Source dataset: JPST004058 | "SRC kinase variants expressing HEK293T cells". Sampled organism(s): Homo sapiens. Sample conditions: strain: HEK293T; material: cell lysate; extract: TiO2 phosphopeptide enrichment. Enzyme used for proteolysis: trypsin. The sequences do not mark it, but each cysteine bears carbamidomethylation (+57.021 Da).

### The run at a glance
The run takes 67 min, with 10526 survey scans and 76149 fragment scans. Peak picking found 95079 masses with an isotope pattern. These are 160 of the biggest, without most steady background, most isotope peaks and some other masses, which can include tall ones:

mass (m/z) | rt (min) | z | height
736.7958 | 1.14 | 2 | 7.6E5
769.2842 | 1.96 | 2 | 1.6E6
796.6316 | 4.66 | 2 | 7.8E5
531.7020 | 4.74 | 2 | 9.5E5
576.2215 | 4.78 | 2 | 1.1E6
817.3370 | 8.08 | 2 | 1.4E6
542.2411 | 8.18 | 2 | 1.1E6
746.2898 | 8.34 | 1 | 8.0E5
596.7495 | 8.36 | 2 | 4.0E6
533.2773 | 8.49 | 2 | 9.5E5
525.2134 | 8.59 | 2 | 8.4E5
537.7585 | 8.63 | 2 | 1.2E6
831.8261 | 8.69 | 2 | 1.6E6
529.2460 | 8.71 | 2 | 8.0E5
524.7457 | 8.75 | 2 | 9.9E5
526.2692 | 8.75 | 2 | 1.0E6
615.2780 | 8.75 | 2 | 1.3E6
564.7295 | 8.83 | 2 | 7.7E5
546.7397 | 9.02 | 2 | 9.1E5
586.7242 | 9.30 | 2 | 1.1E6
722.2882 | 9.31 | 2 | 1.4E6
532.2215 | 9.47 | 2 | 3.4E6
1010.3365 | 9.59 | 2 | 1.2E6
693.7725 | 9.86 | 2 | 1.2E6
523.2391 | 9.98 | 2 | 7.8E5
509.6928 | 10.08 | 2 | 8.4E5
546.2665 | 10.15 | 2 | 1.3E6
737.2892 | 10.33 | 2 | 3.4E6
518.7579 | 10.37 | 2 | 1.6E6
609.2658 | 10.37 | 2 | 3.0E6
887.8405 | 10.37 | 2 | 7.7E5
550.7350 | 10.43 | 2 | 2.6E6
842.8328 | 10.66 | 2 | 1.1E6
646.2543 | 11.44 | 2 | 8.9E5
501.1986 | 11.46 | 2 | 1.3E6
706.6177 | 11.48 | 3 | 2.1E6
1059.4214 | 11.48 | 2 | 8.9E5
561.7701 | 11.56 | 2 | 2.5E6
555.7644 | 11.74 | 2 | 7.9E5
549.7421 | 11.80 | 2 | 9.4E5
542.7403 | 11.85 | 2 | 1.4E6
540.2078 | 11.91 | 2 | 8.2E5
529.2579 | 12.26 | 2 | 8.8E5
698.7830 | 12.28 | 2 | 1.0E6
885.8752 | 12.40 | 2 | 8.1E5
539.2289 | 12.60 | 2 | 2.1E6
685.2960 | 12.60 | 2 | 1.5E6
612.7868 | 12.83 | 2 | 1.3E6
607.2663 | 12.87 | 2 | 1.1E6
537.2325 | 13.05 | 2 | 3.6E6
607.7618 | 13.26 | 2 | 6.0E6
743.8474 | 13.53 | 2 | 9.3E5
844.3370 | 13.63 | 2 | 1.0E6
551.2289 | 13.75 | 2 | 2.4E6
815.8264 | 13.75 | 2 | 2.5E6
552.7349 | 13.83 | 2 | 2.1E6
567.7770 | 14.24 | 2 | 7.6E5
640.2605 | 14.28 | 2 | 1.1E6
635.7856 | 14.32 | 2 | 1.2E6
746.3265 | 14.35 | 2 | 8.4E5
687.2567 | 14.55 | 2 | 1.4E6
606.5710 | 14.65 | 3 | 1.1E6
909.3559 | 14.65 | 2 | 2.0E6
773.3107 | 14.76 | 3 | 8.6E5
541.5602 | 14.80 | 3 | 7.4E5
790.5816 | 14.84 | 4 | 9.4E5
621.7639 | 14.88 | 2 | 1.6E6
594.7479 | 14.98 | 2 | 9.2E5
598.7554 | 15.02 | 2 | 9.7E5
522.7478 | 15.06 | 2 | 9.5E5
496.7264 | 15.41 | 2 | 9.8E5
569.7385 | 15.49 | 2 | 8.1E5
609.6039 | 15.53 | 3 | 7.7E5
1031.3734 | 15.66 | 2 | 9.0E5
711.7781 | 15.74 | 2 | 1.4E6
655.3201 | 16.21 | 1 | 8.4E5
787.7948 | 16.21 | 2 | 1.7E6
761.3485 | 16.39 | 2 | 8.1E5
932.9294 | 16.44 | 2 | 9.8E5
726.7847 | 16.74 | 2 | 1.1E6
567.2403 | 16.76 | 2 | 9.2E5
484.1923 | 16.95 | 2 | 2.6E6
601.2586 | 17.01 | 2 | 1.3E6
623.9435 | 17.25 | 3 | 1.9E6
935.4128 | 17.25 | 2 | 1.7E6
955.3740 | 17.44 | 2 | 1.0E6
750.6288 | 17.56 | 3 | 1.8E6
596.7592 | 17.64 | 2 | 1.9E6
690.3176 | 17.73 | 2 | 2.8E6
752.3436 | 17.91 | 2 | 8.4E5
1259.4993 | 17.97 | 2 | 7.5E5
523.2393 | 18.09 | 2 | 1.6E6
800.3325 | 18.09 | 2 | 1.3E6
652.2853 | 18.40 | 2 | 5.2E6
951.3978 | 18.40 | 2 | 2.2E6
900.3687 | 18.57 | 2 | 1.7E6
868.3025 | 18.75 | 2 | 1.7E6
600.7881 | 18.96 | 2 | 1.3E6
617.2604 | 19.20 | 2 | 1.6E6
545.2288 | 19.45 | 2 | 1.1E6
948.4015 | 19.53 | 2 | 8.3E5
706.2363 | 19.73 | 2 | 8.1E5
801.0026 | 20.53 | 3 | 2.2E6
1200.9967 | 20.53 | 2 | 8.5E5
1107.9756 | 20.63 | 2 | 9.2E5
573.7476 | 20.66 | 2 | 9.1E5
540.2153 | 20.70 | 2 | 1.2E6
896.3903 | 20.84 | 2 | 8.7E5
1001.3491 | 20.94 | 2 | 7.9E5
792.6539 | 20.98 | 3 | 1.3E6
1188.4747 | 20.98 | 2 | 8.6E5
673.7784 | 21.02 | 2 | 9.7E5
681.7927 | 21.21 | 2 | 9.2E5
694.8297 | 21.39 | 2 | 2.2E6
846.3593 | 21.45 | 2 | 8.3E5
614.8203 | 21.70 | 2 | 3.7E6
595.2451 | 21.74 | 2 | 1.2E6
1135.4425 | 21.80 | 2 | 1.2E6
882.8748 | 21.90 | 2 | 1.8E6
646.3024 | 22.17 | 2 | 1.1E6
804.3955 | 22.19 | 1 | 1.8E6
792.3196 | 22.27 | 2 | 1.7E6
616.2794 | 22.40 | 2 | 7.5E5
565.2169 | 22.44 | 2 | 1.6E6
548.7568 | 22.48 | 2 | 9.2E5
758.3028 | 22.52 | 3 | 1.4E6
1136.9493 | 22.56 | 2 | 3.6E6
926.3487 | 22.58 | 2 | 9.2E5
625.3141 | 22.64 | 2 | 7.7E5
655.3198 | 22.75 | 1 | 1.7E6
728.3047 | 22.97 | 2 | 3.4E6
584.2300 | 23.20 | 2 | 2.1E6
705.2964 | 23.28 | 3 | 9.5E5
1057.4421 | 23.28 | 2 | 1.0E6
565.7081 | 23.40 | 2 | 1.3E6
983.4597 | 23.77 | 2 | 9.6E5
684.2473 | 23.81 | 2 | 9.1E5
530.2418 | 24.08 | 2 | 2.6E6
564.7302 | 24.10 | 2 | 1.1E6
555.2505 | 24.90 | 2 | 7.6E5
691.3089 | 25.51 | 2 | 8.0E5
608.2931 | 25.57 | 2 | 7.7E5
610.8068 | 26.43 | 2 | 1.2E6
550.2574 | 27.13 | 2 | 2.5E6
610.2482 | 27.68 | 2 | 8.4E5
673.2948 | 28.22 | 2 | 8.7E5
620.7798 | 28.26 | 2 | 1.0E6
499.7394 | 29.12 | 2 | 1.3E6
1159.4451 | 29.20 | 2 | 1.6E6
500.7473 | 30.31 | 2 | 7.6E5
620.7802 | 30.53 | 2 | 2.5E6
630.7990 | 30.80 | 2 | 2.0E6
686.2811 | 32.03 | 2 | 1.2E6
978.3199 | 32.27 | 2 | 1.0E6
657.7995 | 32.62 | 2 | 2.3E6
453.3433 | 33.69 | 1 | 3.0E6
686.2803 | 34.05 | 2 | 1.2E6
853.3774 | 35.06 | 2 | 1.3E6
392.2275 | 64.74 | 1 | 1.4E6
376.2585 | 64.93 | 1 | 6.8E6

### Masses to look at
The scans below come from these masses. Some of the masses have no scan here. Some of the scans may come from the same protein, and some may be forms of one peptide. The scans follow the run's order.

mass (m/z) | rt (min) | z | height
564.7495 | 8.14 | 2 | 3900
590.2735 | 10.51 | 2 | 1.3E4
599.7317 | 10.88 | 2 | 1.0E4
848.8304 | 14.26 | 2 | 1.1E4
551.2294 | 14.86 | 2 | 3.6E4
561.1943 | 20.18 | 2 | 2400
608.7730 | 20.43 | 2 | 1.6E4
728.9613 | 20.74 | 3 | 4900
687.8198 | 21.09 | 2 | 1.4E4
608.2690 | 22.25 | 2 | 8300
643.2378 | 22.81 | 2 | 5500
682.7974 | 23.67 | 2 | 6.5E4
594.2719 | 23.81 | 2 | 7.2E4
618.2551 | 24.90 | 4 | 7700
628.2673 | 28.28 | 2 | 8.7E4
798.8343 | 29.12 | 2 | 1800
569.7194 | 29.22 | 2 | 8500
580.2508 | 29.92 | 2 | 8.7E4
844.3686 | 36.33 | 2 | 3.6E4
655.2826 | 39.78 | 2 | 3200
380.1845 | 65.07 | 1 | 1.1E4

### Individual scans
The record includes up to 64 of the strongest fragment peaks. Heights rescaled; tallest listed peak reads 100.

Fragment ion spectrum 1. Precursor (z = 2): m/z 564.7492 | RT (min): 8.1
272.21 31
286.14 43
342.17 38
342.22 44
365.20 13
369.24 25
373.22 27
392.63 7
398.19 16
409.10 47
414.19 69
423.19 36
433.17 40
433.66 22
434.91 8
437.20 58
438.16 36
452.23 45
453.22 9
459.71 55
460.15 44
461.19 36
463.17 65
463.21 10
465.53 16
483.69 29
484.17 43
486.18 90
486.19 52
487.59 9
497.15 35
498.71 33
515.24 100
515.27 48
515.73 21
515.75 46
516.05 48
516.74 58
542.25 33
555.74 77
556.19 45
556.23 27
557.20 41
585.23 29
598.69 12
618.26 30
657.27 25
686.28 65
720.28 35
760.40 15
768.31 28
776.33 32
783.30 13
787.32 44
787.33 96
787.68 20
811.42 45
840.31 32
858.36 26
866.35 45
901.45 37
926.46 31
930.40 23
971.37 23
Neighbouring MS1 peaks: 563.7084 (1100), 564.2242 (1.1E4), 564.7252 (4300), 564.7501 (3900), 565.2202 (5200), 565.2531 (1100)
Fragment ions: {"286.14": "y3-H3PO4", "342.17": "b5", "555.74": "p-H2O^2", "686.28": "y6", "787.32": "y7", "858.36": "y8", "926.46": "b11-NH3"}
Top hit: GAAAATSSKTPS[+79.9663] (weak, 45%); or GAAAATSSKT[+79.9663]PS (very weak, 25%); or GAAAATS[+79.9663]SKTPS (very weak, 10%); or GAAAATSS[+79.9663]KTPS (very weak, 10%)
Same sequence; the site is what is uncertain.
Source protein: Leydig cell tumor 10 kDa protein homolog (C19orf53, Q9UNZ5)

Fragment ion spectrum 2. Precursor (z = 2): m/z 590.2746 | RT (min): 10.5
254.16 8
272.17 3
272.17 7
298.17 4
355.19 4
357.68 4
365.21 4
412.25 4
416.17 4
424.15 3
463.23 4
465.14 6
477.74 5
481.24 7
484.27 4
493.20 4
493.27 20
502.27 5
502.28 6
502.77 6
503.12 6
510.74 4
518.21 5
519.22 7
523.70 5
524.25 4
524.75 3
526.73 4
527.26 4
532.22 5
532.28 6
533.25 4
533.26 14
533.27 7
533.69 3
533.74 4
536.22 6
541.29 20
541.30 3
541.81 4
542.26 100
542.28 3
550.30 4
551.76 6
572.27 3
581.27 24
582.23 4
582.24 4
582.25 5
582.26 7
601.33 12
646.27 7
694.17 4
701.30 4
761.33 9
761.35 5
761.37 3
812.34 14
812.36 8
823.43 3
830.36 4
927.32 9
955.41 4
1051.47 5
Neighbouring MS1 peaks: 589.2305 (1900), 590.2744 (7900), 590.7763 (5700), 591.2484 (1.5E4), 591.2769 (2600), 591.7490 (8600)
Fragment ions: {"355.19": "b3", "481.24": "b5-H3PO4", "541.29": "p-H3PO4^2", "581.27": "p-H2O^2", "601.33": "y5"}
Top hit: KPEGS[+79.9663]PVTER (weak, 60%)
Source protein: DNA polymerase epsilon catalytic subunit A (POLE, Q07864), if the peptide is right

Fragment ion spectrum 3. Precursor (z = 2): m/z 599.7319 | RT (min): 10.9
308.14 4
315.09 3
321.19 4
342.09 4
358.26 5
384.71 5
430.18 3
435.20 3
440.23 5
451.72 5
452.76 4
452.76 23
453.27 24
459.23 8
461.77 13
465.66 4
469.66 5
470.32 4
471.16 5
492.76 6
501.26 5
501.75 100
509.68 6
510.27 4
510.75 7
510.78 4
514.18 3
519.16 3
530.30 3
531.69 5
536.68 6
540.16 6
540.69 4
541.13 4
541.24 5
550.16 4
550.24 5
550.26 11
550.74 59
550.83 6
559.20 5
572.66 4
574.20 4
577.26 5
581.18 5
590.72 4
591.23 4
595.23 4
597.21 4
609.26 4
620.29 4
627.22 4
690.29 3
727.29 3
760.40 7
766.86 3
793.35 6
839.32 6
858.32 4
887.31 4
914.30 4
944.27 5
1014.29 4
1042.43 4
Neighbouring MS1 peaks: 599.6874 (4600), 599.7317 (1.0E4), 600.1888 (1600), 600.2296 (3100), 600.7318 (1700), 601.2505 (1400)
Fragment ions: {"308.14": "b3-H3PO4", "550.74": "p-H3PO4^2", "590.72": "p-H2O^2", "591.23": "p-NH3^2", "609.26": "y5", "793.35": "y7"}
Top hit: S[+79.9663]HTPSPTS[+79.9663]PK (very weak, 30%); or SHT[+79.9663]PSPTS[+79.9663]PK (very weak, 10%); or S[+79.9663]HTPSPT[+79.9663]SPK (very weak, 5%); or S[+79.9663]HTPS[+79.9663]PTSPK (very weak, 5%)
Same sequence; the site is what is uncertain.
Source protein: Adenylyl cyclase-associated protein 2 (CAP2, P40123), if the peptide is right

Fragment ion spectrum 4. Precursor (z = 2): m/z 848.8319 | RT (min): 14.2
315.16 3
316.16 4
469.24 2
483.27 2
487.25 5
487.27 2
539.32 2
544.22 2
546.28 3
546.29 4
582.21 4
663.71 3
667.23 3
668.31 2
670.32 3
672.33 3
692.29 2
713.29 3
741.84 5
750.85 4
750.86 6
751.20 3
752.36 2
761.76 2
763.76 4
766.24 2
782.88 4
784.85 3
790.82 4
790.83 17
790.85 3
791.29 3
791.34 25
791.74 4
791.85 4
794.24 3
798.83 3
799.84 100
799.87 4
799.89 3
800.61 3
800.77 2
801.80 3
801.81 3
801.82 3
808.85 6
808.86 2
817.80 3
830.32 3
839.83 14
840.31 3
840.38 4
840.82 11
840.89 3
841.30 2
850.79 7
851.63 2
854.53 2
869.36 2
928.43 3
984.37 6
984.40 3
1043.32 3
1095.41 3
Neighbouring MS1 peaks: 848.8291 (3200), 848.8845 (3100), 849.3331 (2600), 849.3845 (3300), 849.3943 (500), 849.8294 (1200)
Fragment ions: {"315.16": "b3", "469.24": "b5-H2O", "487.25": "b5", "546.29": "y4", "713.29": "y5", "761.76": "b13^2", "799.84": "p-H3PO4^2", "839.83": "p-H2O^2", "840.31": "p-NH3^2", "984.37": "b9"}
Top hit: KADATSS[+79.9663]QDS[+79.9663]ELER (weak, 45%); or KADATS[+79.9663]SQDS[+79.9663]ELER (very weak, 35%); or KADAT[+79.9663]SSQDS[+79.9663]ELER (very weak, 5%)
Same sequence; the site is what is uncertain.
Source protein: Protein phosphatase EYA3 (EYA3, Q99504)

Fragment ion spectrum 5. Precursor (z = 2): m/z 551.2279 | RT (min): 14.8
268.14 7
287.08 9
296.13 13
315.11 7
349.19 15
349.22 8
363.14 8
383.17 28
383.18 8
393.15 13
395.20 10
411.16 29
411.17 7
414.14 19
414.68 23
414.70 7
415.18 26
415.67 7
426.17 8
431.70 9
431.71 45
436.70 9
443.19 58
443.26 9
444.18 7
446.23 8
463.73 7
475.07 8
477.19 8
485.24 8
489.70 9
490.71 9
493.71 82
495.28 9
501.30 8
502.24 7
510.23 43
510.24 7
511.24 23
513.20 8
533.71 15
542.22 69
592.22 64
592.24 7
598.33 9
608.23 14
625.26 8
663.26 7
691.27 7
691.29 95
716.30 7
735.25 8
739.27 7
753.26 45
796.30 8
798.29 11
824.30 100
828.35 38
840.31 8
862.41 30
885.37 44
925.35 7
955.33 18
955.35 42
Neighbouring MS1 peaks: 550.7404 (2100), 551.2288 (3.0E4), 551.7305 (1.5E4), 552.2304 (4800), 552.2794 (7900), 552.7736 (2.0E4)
Fragment ions: {"349.19": "y3", "383.17": "a4", "393.15": "b4-H2O", "395.20": "internal TGHV", "411.16": "b4", "414.14": "internal VY[+79.9663]A", "414.68": "y6^2", "443.19": "y7^2", "493.71": "y8^2", "502.24": "p-H3PO4^2", "510.23": "b5", "542.22": "p-H2O^2", "592.22": "y4", "691.29": "y5", "735.25": "b6-H2O", "753.26": "b6", "796.30": "a7", "824.30": "b7", "828.35": "y6", "885.37": "y7", "955.35": "b8"}
Top hit: DTGHVY[+79.9663]AMK (very strong, 99%)
Source protein: Serine/threonine-protein kinase 38 (STK38, Q15208)

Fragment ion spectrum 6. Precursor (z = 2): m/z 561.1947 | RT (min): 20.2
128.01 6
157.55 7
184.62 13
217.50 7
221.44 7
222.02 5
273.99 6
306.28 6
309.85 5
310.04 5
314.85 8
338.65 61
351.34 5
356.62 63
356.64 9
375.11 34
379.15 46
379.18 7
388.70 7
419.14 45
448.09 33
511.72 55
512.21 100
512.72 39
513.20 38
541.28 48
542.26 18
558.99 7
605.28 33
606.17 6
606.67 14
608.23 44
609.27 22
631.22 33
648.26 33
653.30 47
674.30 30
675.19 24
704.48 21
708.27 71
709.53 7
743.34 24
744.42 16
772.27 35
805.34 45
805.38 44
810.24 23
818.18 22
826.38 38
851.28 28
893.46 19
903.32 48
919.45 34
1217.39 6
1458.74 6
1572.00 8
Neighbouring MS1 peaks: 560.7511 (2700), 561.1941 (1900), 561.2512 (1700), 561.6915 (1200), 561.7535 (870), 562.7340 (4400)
Fragment ions: {"419.14": "b4-H3PO4", "512.21": "p-H3PO4^2", "605.28": "y5", "674.30": "y6-H3PO4", "708.27": "y6-CH4SO", "772.27": "y6", "805.34": "y7-H3PO4", "903.32": "y7"}
Top hit: SMMS[+79.9663]PM[+15.9949]ADR (strong, 90%)
Source protein: Protein SON (SON, P18583)

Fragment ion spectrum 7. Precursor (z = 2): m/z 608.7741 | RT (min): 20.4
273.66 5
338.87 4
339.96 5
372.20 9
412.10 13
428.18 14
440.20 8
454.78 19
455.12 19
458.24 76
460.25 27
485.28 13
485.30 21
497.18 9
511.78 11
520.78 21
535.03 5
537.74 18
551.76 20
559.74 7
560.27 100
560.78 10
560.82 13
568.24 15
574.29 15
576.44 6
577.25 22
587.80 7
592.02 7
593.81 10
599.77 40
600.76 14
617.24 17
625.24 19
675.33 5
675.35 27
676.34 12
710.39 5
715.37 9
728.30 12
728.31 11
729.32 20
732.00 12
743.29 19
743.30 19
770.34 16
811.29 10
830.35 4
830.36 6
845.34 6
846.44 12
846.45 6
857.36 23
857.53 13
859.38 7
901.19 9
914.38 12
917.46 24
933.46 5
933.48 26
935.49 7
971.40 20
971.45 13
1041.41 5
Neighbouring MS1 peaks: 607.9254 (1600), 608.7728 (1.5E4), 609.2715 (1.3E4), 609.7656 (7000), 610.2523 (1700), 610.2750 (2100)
Fragment ions: {"372.20": "b3", "485.28": "b4", "599.77": "p-H2O^2", "728.31": "b5", "845.34": "y6", "857.36": "b6", "914.38": "y7-H2O", "971.40": "b7"}
Top hit: RQSLY[+79.9663]ENQV (strong, 90%)
Source protein: Uncharacterized protein KIAA1671 (KIAA1671, Q9BY89)

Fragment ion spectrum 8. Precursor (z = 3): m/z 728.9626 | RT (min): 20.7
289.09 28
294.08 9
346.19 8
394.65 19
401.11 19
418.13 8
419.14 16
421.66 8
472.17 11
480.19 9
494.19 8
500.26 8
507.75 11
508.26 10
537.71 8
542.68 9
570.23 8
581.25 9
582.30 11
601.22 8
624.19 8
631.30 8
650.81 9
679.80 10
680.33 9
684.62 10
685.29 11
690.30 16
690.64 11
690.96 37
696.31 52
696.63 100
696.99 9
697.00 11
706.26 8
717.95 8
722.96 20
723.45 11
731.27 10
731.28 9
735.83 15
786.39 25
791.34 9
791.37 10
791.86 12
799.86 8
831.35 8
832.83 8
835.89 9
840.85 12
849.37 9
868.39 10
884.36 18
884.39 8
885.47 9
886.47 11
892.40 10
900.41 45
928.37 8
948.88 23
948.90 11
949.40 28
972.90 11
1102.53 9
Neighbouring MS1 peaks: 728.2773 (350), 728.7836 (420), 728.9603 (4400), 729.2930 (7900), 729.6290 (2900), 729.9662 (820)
Fragment ions: {"289.09": "b2", "401.11": "b3-NH3", "418.13": "b3", "507.75": "y8^2", "582.30": "y5-H2O", "690.30": "y11-H2O^2", "696.31": "p-H3PO4^3", "696.63": "p-H3PO4^3 M+1", "722.96": "p-H2O^3", "731.28": "b6", "735.83": "y13-H3PO4^2", "786.39": "y6", "799.86": "y14-H3PO4^2", "884.36": "y15^2", "885.47": "y7", "948.90": "y16^2"}
Top hit: CQEAQNGSES[+79.9663]EVWTHQSK (weak, 45%); or CQEAQNGS[+79.9663]ESEVWTHQSK (weak, 45%)
Same sequence; the site is what is uncertain.
Source protein: Protein SGT1 homolog (SUGT1, Q9Y2Z0)

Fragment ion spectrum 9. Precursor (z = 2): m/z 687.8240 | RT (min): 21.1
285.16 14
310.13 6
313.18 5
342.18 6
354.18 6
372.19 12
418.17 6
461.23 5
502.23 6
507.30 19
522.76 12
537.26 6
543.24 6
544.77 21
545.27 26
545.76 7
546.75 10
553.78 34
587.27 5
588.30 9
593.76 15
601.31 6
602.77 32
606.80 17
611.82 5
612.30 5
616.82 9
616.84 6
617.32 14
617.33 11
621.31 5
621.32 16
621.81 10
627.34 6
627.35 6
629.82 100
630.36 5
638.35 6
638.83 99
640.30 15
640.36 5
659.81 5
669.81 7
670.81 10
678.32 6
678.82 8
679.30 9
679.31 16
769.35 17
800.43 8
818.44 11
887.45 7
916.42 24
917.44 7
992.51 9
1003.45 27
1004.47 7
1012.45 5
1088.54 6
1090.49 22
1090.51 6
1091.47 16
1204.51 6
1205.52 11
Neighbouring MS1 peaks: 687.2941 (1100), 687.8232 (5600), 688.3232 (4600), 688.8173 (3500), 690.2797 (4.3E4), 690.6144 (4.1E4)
Fragment ions: {"285.16": "b3", "354.18": "b4-H2O", "372.19": "b4", "502.23": "y8^2", "553.78": "y10-H3PO4^2", "593.76": "y10-H2O^2", "602.77": "y10^2", "638.83": "p-H3PO4^2", "640.30": "y5", "678.82": "p-H2O^2", "679.30": "p-NH3^2", "769.35": "y6", "818.44": "y7-H3PO4", "916.42": "y7", "992.51": "y9-H3PO4", "1003.45": "y8", "1090.49": "y9", "1204.51": "y10"}
Top hit: GLNSSFETS[+79.9663]PKK (strong, 90%); or GLNSSFET[+79.9663]SPKK (very weak, 10%)
Same sequence; the site is what is uncertain.
Source protein: Serine/threonine-protein kinase VRK3 (VRK3, Q8IV63)

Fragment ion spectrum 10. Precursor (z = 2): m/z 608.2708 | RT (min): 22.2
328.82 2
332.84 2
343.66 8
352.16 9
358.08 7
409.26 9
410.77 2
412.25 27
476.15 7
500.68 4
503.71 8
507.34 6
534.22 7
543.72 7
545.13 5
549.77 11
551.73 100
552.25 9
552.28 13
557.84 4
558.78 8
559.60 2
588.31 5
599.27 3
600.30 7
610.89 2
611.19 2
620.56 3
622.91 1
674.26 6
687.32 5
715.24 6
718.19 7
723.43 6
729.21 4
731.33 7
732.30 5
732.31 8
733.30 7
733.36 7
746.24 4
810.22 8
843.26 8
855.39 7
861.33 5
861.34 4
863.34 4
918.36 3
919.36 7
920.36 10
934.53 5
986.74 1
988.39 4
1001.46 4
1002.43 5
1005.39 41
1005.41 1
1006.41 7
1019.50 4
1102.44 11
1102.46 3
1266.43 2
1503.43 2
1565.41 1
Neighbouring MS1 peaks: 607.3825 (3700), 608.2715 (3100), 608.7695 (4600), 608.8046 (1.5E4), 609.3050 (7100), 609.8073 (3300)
Fragment ions: {"545.13": "internal GEDY[+79.9663]", "551.73": "y9^2", "599.27": "b6", "729.21": "internal PSGEDY[+79.9663]", "732.30": "y5", "861.34": "y6", "918.36": "y7", "1005.39": "y8", "1102.44": "y9"}
Top hit: LPSGEDY[+79.9663]NLK (very strong, 99%)
Source protein: Protein SGT1 homolog (SUGT1, Q9Y2Z0)

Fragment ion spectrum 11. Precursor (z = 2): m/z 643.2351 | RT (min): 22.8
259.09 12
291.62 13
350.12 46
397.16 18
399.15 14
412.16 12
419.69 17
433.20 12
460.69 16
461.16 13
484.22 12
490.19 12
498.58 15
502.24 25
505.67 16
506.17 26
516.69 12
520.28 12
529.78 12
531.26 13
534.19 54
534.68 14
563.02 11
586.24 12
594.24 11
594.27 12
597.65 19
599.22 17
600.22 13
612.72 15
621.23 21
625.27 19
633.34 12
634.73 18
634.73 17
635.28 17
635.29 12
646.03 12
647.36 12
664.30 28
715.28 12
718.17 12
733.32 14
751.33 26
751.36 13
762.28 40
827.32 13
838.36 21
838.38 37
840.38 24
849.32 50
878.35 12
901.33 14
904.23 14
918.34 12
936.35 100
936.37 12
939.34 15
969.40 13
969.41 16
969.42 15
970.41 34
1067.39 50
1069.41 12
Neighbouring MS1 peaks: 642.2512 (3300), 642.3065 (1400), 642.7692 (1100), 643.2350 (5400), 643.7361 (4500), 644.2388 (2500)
Fragment ions: {"350.12": "b3", "419.69": "y8-H3PO4^2", "506.17": "b5-H2O", "534.19": "y9^2", "599.22": "y5", "634.73": "p-NH3^2", "664.30": "y6-H3PO4", "751.33": "y7-H3PO4", "762.28": "y6", "827.32": "b8-H3PO4", "838.36": "y8-H3PO4", "849.32": "y7", "918.34": "y8-H2O", "936.35": "y8", "969.41": "y9-H3PO4", "1067.39": "y9"}
Top hit: SMMSSYS[+79.9663]AADR (very strong, 99%)
Source protein: Protein SON (SON, P18583)

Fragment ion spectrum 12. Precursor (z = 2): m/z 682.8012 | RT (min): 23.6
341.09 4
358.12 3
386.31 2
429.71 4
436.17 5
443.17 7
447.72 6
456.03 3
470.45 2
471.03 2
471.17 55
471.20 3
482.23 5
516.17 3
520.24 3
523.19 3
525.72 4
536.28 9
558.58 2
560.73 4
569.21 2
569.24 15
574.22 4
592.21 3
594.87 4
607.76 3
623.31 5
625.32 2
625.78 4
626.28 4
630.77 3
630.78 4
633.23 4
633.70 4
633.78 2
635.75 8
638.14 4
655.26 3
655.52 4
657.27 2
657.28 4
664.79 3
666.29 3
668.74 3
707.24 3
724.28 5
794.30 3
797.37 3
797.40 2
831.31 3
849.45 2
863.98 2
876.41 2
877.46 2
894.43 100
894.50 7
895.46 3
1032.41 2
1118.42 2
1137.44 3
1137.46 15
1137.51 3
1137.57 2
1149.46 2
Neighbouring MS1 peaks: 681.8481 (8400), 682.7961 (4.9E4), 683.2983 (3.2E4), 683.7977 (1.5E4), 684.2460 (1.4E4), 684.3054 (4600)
Fragment ions: {"341.09": "internal Y[+79.9663]P", "443.17": "a3", "447.72": "y8^2", "471.17": "b3", "536.28": "y4", "560.73": "y9-NH3^2", "569.24": "y9^2", "623.31": "y5", "625.78": "y10^2", "626.28": "y10^2 M+1", "655.26": "b5", "724.28": "b6-H2O", "797.37": "y7", "876.41": "y8-H2O", "894.43": "y8", "1137.46": "y9"}
Top hit: NLY[+79.9663]PSSSPYTR (very strong, 99%)
Source protein: Protein SGT1 homolog (SUGT1, Q9Y2Z0)

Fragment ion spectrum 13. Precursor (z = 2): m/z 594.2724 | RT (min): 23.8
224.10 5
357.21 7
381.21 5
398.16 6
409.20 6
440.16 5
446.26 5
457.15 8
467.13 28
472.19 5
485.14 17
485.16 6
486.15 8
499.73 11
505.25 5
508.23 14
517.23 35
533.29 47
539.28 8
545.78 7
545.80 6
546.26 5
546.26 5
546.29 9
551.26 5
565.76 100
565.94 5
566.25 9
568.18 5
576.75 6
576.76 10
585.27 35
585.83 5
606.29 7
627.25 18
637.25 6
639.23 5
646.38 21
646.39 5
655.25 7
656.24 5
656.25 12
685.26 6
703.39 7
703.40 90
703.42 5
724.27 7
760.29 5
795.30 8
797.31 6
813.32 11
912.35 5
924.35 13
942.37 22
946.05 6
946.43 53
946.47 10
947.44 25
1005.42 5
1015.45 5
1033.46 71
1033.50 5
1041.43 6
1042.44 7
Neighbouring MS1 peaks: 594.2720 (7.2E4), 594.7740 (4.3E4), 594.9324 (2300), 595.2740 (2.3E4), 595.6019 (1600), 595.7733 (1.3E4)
Fragment ions: {"224.10": "b3-H2O", "357.21": "y3-H2O", "446.26": "y4", "457.15": "a4", "467.13": "b4-H2O", "485.14": "b4", "508.23": "y9-H2O^2", "517.23": "y9^2", "533.29": "y5", "565.76": "y10^2", "585.27": "p-H2O^2", "627.25": "a6", "637.25": "b6-H2O", "646.38": "y6", "655.25": "b6", "685.26": "internal PSY[+79.9663]GLS", "703.40": "y7", "724.27": "b7-H2O", "795.30": "b8-H2O", "813.32": "b8", "924.35": "b9-H2O", "942.37": "b9", "946.43": "y8", "1015.45": "y9-H2O", "1033.46": "y9", "1041.43": "b10", "1042.44": "b10 M+1"}
Top hit: GPSY[+79.9663]GLSAEVK (very strong, 99%)
Source protein: Calponin-3 (CNN3, Q15417) (or a close relative)

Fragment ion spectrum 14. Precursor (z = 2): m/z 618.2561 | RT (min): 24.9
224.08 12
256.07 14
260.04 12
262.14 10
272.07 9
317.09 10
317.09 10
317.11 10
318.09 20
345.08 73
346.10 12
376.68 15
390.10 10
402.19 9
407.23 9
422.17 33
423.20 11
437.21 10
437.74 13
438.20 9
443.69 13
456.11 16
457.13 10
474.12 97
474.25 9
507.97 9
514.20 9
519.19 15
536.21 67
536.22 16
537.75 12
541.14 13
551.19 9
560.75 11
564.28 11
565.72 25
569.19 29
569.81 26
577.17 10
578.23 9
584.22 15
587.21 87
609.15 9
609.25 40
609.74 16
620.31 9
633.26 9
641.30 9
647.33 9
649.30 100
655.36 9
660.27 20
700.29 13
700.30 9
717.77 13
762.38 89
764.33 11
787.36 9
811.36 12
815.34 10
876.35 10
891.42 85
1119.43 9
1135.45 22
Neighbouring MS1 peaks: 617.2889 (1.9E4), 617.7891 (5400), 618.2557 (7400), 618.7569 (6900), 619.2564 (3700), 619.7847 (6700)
Fragment ions: {"262.14": "y2", "317.09": "a2", "345.08": "b2", "390.10": "internal NCD", "422.17": "y3", "437.21": "y7-H2O^2", "456.11": "b3-H2O", "474.12": "b3", "519.19": "y4-NH3", "536.21": "y4", "569.19": "b4-H2O", "587.21": "b4", "609.25": "p-H2O^2", "609.74": "p-NH3^2", "649.30": "y5", "700.29": "b5", "762.38": "y6", "891.42": "y7"}
Top hit: TY[+79.9663]ELLNCDK (very strong, 99%)
Source protein: Ribosomal RNA small subunit methyltransferase NEP1 (EMG1, Q92979)

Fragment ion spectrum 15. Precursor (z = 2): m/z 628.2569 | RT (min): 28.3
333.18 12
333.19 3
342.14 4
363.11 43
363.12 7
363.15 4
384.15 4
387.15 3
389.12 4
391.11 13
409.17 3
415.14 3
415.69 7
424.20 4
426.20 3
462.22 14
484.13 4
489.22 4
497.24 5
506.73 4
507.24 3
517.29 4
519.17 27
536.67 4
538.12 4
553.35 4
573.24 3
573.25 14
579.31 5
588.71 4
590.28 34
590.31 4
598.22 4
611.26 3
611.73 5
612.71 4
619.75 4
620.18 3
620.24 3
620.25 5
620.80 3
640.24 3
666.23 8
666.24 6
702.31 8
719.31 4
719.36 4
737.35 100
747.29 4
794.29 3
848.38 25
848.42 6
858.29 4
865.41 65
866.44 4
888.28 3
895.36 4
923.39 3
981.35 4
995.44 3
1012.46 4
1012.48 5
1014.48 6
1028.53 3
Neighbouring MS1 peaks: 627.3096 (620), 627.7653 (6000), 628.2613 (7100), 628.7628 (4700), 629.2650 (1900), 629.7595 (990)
Fragment ions: {"333.18": "y3", "363.11": "a2", "387.15": "internal QEE", "391.11": "b2", "424.20": "y7-H2O^2", "462.22": "y4", "519.17": "b3", "573.25": "y5-NH3", "590.28": "y5", "619.75": "p-NH3^2", "620.25": "p-NH3^2 M+1", "666.23": "b4", "737.35": "y6", "794.29": "b5", "848.38": "y7-NH3", "865.41": "y7", "995.44": "y8-NH3", "1012.48": "y8"}
Top hit: Y[+79.9663]FQFQEEGK (very strong, 99%)
Source protein: Actin-related protein 2/3 complex subunit 2 (ARPC2, O15144)

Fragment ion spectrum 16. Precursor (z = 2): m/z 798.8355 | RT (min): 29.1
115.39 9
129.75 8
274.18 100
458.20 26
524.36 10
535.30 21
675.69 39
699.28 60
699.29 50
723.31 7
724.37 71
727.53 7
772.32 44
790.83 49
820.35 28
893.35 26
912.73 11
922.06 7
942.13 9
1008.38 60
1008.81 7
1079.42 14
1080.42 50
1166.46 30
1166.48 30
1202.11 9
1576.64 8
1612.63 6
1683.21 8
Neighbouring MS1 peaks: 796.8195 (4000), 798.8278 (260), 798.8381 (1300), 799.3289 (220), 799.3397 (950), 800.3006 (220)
Fragment ions: {"274.18": "y2", "535.30": "y4", "893.35": "y6", "1008.38": "y7", "1079.42": "y8", "1166.46": "y9"}
Top hit: LSTESADDY[+79.9663]NFVR (very strong, 99%)
Source protein: Homeodomain-interacting protein kinase 2 (HIPK2, Q9H2X6)

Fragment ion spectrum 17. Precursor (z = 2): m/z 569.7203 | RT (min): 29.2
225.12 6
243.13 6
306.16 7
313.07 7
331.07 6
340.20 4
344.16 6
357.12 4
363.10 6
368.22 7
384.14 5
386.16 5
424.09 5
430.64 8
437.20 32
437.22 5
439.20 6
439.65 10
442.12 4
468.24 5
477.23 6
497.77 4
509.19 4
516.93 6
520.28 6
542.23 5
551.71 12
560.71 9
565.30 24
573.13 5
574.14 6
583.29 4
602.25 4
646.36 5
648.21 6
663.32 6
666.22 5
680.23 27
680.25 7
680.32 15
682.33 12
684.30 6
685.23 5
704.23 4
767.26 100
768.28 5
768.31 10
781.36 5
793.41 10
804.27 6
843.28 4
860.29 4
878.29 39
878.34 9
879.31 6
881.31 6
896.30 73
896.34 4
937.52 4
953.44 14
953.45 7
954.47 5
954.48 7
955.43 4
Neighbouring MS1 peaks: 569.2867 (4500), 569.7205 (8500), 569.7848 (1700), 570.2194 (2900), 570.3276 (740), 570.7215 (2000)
Fragment ions: {"225.12": "b2-H2O", "243.13": "b2", "306.16": "y2", "331.07": "internal SY[+79.9663]", "384.14": "y5^2", "437.20": "y3", "439.65": "y6-H2O^2", "560.71": "p-H2O^2", "680.23": "y4", "767.26": "y5", "878.29": "y6-H2O", "896.30": "y6"}
Top hit: ELESY[+79.9663]MMR (strong, 95%)
Source protein: Nesprin-2 (SYNE2, Q8WXH0)

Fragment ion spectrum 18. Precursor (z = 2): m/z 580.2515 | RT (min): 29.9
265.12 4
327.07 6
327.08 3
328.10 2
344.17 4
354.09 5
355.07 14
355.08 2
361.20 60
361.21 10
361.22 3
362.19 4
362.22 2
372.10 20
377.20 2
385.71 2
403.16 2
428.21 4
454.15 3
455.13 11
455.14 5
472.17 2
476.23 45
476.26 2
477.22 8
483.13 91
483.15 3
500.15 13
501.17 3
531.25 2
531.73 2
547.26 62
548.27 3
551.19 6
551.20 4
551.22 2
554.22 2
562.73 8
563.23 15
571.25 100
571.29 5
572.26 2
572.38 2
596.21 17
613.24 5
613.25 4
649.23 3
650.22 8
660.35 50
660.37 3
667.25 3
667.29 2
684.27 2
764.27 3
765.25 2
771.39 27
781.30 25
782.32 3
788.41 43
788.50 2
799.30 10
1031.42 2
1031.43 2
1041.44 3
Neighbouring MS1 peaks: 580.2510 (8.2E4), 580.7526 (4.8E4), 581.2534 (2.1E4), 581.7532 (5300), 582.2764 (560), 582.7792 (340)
Fragment ions: {"344.17": "y2-NH3", "354.09": "b2-H2O", "355.07": "b2-NH3", "361.20": "y2", "372.10": "b2", "385.71": "y6-H2O^2", "428.21": "internal QLAD", "476.23": "y3", "483.13": "b3-NH3", "500.15": "b3", "547.26": "y4", "571.25": "p-H2O^2", "596.21": "b4-NH3", "613.24": "b4", "660.35": "y5", "667.25": "b5-NH3", "684.27": "b5", "771.39": "y6-NH3", "781.30": "b6-H2O", "788.41": "y6", "799.30": "b6", "1031.43": "y7"}
Top hit: QY[+79.9663]QLADWR (very strong, 99%)
Source protein: Exosome complex component 10 (EXOSC10, Q01780)

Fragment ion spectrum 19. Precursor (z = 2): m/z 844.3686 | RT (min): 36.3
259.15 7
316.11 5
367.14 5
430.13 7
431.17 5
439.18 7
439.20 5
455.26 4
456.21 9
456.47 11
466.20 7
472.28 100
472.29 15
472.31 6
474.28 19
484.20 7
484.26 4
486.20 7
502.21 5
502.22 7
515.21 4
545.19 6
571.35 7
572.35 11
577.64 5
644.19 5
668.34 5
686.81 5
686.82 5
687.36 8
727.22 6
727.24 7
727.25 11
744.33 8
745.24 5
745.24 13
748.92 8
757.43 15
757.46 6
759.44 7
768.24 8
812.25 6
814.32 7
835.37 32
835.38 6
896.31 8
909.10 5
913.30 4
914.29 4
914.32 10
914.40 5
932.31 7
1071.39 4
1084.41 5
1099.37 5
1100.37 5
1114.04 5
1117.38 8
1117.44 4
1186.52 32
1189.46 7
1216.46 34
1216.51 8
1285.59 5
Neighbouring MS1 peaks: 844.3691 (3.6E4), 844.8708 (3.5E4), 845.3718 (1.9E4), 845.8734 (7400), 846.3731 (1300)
Fragment ions: {"316.11": "b3", "430.13": "internal SVY[+79.9663]", "472.28": "y4", "484.20": "b5-H2O", "502.22": "b5", "571.35": "y5", "686.81": "y11^2", "727.24": "b6-H2O", "744.33": "y12^2", "745.24": "b6", "757.43": "y6", "835.37": "p-H2O^2", "913.30": "b8-H2O", "914.29": "b8-H2O M+1", "1099.37": "b9-H2O", "1100.37": "b9-H2O M+1", "1117.38": "b9", "1186.52": "y9", "1216.46": "b10", "1285.59": "y10"}
Top hit: EADSVY[+79.9663]GEWVPVEK (very strong, 99%)
Source protein: Protein SON (SON, P18583)

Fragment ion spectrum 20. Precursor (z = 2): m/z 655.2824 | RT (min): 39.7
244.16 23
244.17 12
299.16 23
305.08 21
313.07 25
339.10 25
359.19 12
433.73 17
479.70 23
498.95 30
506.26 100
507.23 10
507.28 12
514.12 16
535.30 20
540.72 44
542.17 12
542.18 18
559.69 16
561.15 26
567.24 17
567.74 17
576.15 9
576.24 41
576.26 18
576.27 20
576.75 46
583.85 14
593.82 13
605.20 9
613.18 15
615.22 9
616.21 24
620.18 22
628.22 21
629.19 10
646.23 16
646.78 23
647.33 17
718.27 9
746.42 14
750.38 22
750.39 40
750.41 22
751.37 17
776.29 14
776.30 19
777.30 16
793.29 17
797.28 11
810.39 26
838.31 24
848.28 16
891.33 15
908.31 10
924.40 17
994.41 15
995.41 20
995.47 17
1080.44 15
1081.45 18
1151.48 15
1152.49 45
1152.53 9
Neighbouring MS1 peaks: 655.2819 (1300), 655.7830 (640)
Fragment ions: {"244.17": "y2", "359.19": "y3", "506.26": "y4", "507.23": "internal MLFD", "540.72": "y8^2", "567.24": "y9-H2O^2", "567.74": "y9-H2O^2 M+1", "576.24": "y9^2", "576.75": "y9^2 M+1", "750.38": "y6", "1080.44": "y8", "1081.45": "y8 M+1", "1151.48": "y9"}
Top hit: SAASY[+79.9663]MLFDPK (strong, 95%)
Source protein: Endoplasmic reticulum protein SC65 (P3H4, Q92791)

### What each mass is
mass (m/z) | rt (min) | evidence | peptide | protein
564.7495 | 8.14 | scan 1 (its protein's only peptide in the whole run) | GAAAATSSKTPS[+79.9663] (site uncertain) | C19orf53 (rests on one peptide)
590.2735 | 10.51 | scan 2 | KPEGS[+79.9663]PVTER (uncertain) | POLE, if the peptide is right
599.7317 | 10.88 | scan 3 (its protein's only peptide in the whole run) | S[+79.9663]HTPSPTS[+79.9663]PK (only a guess) | CAP2, if the peptide is right (rests on one peptide)
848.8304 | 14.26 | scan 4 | KADATSS[+79.9663]QDS[+79.9663]ELER (site uncertain) | EYA3
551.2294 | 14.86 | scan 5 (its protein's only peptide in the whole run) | DTGHVY[+79.9663]AMK | STK38 (rests on one peptide)
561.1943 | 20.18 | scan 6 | SMMS[+79.9663]PM[+15.9949]ADR | SON
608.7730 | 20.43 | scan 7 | RQSLY[+79.9663]ENQV | KIAA1671
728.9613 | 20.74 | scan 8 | CQEAQNGSES[+79.9663]EVWTHQSK (site uncertain) | SUGT1
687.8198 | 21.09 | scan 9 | GLNSSFETS[+79.9663]PKK (site uncertain) | VRK3
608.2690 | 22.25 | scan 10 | LPSGEDY[+79.9663]NLK | SUGT1
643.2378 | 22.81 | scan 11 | SMMSSYS[+79.9663]AADR | SON
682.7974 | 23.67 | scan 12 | NLY[+79.9663]PSSSPYTR | SUGT1
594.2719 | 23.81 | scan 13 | GPSY[+79.9663]GLSAEVK | CNN3 (or a close relative)
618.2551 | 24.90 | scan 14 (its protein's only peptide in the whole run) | TY[+79.9663]ELLNCDK | EMG1 (rests on one peptide)
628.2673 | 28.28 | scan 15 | Y[+79.9663]FQFQEEGK | ARPC2
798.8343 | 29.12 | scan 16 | LSTESADDY[+79.9663]NFVR | HIPK2
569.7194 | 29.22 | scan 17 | ELESY[+79.9663]MMR | SYNE2
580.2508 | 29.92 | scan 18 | QY[+79.9663]QLADWR | EXOSC10
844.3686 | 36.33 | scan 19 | EADSVY[+79.9663]GEWVPVEK | SON
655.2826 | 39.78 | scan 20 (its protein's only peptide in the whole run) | SAASY[+79.9663]MLFDPK | P3H4 (rests on one peptide)
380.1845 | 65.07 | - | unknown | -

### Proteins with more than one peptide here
- Scans 6, 11 and 19: 3 peptides of Protein SON (SON, P18583). These scans cover residues 1073-1081, 1091-1101 and 2187-2200 of its 2426 residues.
- Scans 8, 10 and 12: 3 peptides of Protein SGT1 homolog (SUGT1, Q9Y2Z0). These scans cover residues 154-171, 212-221 and 275-285 of its 365 residues.